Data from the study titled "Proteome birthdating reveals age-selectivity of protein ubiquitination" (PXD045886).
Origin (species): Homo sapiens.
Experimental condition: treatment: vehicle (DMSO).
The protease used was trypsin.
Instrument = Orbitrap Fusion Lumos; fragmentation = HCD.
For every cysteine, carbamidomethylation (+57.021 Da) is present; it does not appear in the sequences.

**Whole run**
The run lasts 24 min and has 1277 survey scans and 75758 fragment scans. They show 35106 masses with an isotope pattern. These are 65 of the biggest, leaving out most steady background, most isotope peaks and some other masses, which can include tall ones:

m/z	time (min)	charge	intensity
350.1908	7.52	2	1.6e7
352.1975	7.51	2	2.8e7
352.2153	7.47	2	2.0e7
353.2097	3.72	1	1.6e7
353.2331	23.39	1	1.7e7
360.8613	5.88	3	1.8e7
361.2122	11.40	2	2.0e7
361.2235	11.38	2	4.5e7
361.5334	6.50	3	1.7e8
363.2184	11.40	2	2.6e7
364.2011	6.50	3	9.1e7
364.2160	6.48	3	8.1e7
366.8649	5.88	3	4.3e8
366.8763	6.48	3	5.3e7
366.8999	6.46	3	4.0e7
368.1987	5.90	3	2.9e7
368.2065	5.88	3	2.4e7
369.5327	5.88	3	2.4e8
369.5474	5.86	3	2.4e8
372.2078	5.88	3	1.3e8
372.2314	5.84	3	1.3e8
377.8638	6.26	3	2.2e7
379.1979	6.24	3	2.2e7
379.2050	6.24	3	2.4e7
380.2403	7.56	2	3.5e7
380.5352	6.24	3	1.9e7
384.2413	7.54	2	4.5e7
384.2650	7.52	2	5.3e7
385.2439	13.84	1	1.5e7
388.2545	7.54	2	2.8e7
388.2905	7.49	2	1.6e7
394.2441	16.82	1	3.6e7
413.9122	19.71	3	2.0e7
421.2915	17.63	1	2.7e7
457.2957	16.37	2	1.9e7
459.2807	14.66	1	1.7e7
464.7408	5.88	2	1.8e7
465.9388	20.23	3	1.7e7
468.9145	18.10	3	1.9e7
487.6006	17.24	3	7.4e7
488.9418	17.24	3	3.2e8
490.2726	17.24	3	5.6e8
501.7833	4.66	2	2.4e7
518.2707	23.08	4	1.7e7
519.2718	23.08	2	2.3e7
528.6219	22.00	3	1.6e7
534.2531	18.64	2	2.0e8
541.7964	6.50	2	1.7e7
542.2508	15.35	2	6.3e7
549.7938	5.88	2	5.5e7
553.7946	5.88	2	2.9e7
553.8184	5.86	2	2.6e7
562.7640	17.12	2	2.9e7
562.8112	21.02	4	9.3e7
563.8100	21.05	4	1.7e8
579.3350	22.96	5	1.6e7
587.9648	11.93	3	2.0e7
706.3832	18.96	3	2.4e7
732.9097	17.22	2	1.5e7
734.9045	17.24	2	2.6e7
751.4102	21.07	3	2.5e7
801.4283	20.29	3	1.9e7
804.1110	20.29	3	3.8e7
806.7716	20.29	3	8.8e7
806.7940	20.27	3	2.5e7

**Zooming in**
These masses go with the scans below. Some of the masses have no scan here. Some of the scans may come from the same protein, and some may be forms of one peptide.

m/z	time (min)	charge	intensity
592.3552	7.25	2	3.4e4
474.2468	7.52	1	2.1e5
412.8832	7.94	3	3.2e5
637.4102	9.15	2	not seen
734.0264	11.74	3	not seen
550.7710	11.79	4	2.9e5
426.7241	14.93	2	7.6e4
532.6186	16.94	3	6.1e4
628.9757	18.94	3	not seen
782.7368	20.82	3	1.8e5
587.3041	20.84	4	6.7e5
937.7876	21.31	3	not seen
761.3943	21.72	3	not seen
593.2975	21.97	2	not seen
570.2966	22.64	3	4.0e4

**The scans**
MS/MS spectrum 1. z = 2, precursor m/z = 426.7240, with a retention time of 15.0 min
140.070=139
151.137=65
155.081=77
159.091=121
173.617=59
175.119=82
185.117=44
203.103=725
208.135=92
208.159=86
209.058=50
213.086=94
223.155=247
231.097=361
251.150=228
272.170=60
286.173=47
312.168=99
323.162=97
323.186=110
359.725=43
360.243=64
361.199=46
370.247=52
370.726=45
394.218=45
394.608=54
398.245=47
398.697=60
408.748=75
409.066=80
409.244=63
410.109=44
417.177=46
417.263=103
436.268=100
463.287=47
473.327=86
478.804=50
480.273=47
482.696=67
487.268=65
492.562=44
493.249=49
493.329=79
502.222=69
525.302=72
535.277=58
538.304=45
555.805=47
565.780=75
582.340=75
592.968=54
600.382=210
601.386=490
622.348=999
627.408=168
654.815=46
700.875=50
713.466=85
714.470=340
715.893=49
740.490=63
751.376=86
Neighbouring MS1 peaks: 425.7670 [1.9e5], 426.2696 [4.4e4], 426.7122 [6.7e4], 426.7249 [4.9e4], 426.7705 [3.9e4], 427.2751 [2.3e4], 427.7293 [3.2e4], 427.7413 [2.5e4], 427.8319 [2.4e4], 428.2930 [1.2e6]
Peptide: TEWLDGK[+4.0251] - 98%
Protein: Peptidyl-prolyl cis-trans isomerase A (PPIA, P62937) (or a close relative)
Fragment matches: 622.348 -> y5, 203.103 -> a2, 231.097 -> b2, 159.091 -> Imm-W, 323.186 -> y3, 436.268 -> y4, 213.086 -> b2-H2O, 208.159 -> y2, 151.137 -> y1, 417.177 -> b3

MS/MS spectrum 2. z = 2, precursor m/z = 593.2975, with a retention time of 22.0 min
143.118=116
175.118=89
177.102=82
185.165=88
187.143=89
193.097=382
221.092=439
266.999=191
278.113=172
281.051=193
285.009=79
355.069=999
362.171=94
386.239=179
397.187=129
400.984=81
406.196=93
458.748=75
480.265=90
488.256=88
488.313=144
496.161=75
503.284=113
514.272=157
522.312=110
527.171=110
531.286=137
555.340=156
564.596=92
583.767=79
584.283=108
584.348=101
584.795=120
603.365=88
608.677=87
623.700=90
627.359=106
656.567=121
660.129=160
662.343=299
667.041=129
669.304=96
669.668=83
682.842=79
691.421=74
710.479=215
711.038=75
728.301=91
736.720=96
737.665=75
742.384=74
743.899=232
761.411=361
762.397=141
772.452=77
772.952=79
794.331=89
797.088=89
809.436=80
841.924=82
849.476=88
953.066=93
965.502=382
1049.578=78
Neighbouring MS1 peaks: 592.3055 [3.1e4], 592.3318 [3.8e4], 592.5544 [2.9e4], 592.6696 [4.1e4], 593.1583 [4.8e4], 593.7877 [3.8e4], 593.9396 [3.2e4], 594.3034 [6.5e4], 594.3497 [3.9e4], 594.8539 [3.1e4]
Peptide: GYGFVSFYNK[+4.0251] - 45%; alternatively something else - 55%
Protein: Nucleolysin TIAR (TIAL1, Q01085), if the peptide is right
Fragment matches: 221.092 -> b2, 193.097 -> a2, 965.502 -> y8, 761.411 -> y6, 662.343 -> y5, 278.113 -> b3

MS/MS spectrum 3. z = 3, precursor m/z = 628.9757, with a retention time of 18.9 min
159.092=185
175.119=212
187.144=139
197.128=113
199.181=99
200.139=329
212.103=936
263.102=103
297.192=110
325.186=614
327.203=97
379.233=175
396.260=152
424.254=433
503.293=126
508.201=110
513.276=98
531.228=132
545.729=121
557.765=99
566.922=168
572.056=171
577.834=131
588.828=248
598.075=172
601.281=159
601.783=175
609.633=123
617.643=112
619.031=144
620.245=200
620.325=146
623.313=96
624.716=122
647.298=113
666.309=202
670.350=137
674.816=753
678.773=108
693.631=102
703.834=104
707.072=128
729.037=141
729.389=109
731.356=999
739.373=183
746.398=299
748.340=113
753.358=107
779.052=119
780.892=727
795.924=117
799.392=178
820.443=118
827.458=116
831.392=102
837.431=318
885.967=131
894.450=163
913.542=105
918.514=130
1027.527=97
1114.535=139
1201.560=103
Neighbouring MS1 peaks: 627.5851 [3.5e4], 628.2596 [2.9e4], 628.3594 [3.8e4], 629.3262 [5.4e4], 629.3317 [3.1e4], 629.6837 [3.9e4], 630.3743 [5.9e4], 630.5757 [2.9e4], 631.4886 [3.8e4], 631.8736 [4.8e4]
Peptide: none found

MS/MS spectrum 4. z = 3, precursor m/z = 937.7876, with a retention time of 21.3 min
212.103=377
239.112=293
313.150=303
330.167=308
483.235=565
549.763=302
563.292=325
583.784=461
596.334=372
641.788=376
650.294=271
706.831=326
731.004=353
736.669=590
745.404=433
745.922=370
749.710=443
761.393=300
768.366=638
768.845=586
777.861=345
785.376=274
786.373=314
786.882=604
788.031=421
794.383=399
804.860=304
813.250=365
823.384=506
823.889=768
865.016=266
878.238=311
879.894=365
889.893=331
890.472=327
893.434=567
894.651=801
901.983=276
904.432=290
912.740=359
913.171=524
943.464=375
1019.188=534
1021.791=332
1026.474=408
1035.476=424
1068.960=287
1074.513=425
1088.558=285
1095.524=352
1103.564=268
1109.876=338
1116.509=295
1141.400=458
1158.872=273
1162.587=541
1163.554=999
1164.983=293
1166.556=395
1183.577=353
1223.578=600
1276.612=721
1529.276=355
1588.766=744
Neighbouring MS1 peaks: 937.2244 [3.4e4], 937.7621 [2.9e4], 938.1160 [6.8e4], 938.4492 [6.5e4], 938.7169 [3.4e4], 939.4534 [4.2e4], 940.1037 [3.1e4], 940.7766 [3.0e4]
Peptide: HTGPGILSM[+15.9949]ANAGPNTNGSQFFICTAK[+4.0251] - 90%
Protein: Peptidyl-prolyl cis-trans isomerase A (PPIA, P62937)
Fragment matches: 1588.766 -> y14, 1276.612 -> y11, 768.366 -> b16²⁺, 1223.578 -> b13, 1162.587 -> y10, 583.784 -> b12²⁺, 745.404 -> b8-H2O, 1026.474 -> b21-NH3²⁺, 1166.556 -> b12, 212.103 -> int GPG, 596.334 -> y5, 1095.524 -> b11, 890.472 -> y7, 563.292 -> b6, 786.373 -> y14-NH3²⁺, 313.150 -> int PNT, 1116.509 -> y21-NH3²⁺, 239.112 -> b2

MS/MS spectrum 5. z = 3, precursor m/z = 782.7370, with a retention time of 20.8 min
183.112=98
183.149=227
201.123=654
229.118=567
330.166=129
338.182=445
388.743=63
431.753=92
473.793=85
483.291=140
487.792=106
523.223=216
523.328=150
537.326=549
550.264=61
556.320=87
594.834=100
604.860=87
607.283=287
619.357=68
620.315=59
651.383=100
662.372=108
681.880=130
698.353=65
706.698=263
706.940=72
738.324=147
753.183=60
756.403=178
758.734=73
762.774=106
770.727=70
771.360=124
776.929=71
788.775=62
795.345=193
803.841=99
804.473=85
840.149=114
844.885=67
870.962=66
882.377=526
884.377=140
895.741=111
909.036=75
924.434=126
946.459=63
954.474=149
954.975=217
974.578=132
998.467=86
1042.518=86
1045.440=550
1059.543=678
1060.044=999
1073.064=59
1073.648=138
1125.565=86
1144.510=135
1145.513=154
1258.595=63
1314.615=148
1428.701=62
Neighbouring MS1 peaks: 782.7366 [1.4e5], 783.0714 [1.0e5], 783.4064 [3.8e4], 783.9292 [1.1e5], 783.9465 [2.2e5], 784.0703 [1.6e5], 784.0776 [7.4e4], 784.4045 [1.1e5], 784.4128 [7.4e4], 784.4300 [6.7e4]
Peptide: VEPITK[+114.0429]HIGLVYSGMGPDYR - 99%
Protein: Proteasome subunit alpha type-2 (PSMA2, P25787)
Fragment matches: 1060.044 -> y18²⁺ 13C, 1059.543 -> y18²⁺, 201.123 -> a2, 229.118 -> b2, 1045.440 -> y9, 882.377 -> y8, 338.182 -> y2, 607.283 -> y5, 706.698 -> y18³⁺, 954.975 -> y16²⁺ 13C, 523.223 -> y9²⁺, 795.345 -> y7, 1145.513 -> y10 13C, 954.474 -> y16²⁺, 1314.615 -> y12, 738.324 -> y6, 1144.510 -> y10, 651.383 -> b11²⁺, 804.473 -> int PITK[+114.0429]HI, 550.264 -> y4

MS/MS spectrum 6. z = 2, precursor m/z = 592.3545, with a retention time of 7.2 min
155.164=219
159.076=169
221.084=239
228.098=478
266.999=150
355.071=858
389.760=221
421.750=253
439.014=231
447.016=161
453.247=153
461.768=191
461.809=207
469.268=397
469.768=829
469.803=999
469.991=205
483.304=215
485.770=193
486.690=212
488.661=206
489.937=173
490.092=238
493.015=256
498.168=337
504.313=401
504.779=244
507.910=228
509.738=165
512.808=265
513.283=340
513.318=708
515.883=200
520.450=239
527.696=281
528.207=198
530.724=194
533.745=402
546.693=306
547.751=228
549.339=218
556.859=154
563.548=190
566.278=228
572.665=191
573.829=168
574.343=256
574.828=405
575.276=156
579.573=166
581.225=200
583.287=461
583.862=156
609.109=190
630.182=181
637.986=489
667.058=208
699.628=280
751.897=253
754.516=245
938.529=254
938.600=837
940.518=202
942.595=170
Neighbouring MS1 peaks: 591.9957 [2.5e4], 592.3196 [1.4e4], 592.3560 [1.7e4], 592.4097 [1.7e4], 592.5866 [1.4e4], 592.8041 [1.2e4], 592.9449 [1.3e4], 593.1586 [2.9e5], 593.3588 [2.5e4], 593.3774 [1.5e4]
Peptide: no peptide assigned

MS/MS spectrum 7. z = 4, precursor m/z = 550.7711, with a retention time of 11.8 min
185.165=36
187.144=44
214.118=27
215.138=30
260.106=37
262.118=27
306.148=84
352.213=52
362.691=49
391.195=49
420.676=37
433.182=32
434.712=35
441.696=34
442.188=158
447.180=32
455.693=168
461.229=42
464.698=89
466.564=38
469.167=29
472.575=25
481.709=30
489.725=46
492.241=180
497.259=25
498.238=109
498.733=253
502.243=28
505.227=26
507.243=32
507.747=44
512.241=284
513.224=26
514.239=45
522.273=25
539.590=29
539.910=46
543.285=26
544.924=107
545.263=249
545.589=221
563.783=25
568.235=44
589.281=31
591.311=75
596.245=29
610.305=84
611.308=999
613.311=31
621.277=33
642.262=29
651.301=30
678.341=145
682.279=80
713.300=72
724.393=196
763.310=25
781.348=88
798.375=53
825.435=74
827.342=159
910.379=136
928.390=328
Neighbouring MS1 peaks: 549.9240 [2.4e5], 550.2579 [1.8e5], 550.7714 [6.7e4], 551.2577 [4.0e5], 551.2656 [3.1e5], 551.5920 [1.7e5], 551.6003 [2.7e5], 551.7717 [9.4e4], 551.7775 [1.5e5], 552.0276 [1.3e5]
Peptide: HSEDVNVK[+114.0429]VSNAQSVTSER - 99%
Protein: Monocarboxylate transporter 2 (SLC16A7, O60669)
Fragment matches: 512.241 -> b8²⁺, 492.241 -> y4, 678.341 -> y6, 781.348 -> b7, 682.279 -> b6, 591.311 -> y5, 391.195 -> y3, 568.235 -> b5, 469.167 -> b4
Apparently also in the isolation window: FNAHGDANTIVCNSK, 3+, precursor 549.92. Ions: 262.118 -> b2, 642.262 -> b6, 713.300 -> b7, 827.342 -> b8, 928.390 -> b9

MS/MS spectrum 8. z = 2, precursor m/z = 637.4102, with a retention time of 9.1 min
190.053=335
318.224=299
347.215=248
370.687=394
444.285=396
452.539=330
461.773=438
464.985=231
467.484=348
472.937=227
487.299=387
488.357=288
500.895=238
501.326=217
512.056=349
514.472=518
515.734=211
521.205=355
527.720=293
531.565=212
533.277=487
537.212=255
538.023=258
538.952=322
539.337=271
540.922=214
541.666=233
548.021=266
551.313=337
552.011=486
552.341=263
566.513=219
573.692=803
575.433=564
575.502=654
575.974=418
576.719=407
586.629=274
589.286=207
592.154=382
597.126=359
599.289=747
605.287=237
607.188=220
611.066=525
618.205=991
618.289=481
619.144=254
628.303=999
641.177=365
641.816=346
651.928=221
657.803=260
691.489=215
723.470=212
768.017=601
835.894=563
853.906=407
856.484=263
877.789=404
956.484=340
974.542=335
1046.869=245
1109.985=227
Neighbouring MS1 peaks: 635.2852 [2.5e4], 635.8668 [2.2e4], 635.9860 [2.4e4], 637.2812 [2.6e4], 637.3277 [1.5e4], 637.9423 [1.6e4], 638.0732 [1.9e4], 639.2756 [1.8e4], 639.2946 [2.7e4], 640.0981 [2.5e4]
Peptide: LYKIRLLQAR - 60%; alternatively something else - 40%
Protein: Coiled-coil domain-containing protein 93 (CCDC93, Q567U6), if the peptide is right
Fragment matches: 487.299 -> y4

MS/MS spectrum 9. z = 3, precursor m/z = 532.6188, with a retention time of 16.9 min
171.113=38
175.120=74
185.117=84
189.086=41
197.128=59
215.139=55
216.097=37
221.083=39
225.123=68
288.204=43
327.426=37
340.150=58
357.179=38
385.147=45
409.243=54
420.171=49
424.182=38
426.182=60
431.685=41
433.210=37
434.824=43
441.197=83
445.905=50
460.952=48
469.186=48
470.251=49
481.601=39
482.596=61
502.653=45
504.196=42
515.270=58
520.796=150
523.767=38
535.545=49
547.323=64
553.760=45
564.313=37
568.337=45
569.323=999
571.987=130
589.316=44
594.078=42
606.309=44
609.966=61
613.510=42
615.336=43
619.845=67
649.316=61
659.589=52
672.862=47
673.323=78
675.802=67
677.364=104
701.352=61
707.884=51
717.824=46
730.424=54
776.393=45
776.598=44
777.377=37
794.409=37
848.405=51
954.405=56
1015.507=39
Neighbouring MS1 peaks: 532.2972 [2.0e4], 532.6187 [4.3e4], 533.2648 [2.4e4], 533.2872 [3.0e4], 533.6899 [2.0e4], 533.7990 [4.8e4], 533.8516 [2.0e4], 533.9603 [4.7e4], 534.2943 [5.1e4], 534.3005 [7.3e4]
Peptide: ELDTPPNVEK[+114.0429]ALR - 99%
Protein: Plexin-A3 (PLXNA3, P51805)
Fragment matches: 569.323 -> y9²⁺, 520.796 -> y8²⁺, 677.364 -> y11²⁺, 441.197 -> b4-H2O, 175.120 -> y1, 225.123 -> b2-H2O, 619.845 -> y10²⁺, 340.150 -> b3-H2O, 215.139 -> a2, 730.424 -> y5, 848.405 -> b8-H2O, 288.204 -> y2

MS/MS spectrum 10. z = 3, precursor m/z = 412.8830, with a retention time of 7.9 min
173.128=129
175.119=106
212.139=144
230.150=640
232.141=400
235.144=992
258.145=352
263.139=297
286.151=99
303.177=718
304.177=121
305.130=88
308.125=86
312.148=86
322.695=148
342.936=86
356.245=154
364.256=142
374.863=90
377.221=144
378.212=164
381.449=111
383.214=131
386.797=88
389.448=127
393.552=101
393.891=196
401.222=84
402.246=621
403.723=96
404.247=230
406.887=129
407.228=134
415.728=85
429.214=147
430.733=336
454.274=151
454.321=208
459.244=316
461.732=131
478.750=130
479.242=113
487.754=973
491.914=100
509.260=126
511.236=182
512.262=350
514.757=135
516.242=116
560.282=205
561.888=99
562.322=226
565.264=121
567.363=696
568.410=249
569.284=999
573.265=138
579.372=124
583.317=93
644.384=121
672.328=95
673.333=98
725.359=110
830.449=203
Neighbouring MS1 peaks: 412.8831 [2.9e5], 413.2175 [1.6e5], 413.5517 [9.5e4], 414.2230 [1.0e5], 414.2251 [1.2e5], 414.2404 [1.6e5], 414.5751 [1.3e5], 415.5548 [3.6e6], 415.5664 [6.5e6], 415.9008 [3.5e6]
Peptide: VYGSGEK[+114.0429]VAGR - 99%
Protein: Thioredoxin-interacting protein (TXNIP, Q9H3M7)
Fragment matches: 569.284 -> y10²⁺, 235.144 -> a2, 487.754 -> y9²⁺, 303.177 -> y3, 402.246 -> y4, 232.141 -> y2, 459.244 -> y8²⁺, 263.139 -> b2, 560.282 -> y10-H2O²⁺, 830.449 -> y7, 378.212 -> y6-H2O²⁺, 322.695 -> y5²⁺, 478.750 -> y9-H2O²⁺, 644.384 -> y5, 516.242 -> int SGEK[+114.0429], 479.242 -> y9-NH3²⁺, 175.119 -> y1, 286.151 -> y3-NH3, 308.125 -> int YGS, 415.728 -> y7²⁺

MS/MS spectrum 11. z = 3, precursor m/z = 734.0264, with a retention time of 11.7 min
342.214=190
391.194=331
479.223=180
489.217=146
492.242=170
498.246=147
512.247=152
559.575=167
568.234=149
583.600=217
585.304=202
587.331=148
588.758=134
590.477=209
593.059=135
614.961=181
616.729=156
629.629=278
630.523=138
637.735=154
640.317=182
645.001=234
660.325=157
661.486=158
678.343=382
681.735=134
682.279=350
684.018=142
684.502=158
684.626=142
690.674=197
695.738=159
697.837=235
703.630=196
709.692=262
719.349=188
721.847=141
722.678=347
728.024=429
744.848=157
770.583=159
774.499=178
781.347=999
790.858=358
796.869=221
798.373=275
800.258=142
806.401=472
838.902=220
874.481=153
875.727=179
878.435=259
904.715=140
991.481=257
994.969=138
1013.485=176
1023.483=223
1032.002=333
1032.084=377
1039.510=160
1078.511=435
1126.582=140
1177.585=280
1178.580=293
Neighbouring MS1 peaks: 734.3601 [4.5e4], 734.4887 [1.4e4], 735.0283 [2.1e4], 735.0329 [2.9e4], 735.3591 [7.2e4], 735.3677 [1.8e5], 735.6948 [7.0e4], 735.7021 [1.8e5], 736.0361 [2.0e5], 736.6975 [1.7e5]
The same neutral mass as scan 7, in a different charge state and at about the same time. Recurring here: scan 7's b5, b6, b7, b8²⁺, y3, y4 and y6.
Peptide: HSEDVNVK[+114.0429]VSNAQSVTSER - 99%
Protein: Monocarboxylate transporter 2 (SLC16A7, O60669)
Fragment matches: 781.347 -> b7, 806.401 -> y7, 1078.511 -> y10, 728.024 -> p-H2O³⁺, 678.343 -> y6, 682.279 -> b6, 1032.002 -> y18²⁺, 391.194 -> y3, 1178.580 -> y11 13C, 1177.585 -> y11, 991.481 -> y9, 697.837 -> b12²⁺, 1023.483 -> b8, 796.869 -> b14-NH3²⁺, 1013.485 -> b18²⁺, 492.242 -> y4, 660.325 -> y6-H2O, 512.247 -> b8²⁺, 568.234 -> b5

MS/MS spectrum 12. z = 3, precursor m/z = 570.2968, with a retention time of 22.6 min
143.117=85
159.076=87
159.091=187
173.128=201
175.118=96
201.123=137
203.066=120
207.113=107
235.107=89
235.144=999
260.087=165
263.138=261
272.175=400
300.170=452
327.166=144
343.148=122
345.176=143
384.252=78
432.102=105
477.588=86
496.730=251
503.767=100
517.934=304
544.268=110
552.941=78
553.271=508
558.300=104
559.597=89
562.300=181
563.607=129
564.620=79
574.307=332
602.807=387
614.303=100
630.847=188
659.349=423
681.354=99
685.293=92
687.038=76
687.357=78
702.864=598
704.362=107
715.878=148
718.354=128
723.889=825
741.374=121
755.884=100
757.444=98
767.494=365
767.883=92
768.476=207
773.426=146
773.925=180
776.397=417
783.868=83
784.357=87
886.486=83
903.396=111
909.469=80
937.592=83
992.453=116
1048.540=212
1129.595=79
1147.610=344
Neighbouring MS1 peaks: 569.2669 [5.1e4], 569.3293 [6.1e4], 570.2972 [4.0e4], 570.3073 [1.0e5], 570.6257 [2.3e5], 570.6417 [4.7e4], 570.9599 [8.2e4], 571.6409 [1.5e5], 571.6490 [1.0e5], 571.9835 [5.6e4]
Peptide: no reliable match

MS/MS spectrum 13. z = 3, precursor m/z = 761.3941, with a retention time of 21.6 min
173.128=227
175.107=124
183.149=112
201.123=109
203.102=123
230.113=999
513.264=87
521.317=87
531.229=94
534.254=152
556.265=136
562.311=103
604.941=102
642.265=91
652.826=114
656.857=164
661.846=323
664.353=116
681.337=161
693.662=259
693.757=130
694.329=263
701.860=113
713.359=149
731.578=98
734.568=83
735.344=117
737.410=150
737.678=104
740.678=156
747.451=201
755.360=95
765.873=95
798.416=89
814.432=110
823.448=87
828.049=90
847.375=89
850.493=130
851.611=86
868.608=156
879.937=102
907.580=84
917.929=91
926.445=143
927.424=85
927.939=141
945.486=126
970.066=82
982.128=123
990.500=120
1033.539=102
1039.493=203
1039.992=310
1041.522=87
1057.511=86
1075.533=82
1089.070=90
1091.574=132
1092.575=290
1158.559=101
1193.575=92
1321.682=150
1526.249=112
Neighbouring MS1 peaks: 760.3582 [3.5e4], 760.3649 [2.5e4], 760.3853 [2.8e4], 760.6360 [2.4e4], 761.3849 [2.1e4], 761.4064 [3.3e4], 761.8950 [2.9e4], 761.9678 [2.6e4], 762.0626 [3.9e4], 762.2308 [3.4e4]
Peptide: GAHGIIVVYDVTDQESYANVK[+4.0251] - 60%; alternatively something else - 40%
Protein: Ras-related protein Rab-1B (RAB1B, Q9H0U4), if the peptide is right
Fragment matches: 661.846 -> b13-H2O²⁺, 1039.493 -> y9-H2O, 747.451 -> b8, 814.432 -> y7, 1158.559 -> y10, 1057.511 -> y9

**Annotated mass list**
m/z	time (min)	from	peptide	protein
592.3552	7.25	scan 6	no label	-
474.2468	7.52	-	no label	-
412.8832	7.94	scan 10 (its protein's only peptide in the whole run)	VYGSGEK[+114.0429]VAGR	TXNIP (rests on one peptide)
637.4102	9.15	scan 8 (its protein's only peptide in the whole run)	LYKIRLLQAR (uncertain)	CCDC93, if the peptide is right (rests on one peptide)
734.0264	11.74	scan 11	HSEDVNVK[+114.0429]VSNAQSVTSER	SLC16A7
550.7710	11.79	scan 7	HSEDVNVK[+114.0429]VSNAQSVTSER	SLC16A7
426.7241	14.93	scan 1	TEWLDGK[+4.0251]	PPIA (or a close relative)
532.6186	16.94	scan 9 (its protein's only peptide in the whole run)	ELDTPPNVEK[+114.0429]ALR	PLXNA3 (rests on one peptide)
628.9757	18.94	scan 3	no label	-
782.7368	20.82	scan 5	VEPITK[+114.0429]HIGLVYSGMGPDYR	PSMA2
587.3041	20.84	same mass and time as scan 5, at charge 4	VEPITK[+114.0429]HIGLVYSGMGPDYR	PSMA2
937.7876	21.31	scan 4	HTGPGILSM[+15.9949]ANAGPNTNGSQFFICTAK[+4.0251]	PPIA
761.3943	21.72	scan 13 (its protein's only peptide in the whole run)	GAHGIIVVYDVTDQESYANVK[+4.0251] (uncertain)	RAB1B, if the peptide is right (rests on one peptide)
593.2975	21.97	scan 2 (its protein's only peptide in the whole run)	GYGFVSFYNK[+4.0251] (only a guess)	TIAL1, if the peptide is right (rests on one peptide)
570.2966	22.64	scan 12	no label	-

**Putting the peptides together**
- Scans 1 and 4: 2 peptides of Peptidyl-prolyl cis-trans isomerase A (PPIA, P62937). These scans cover residues 92-125 of its 165 residues. 1 of the peptides could also come from a close relative.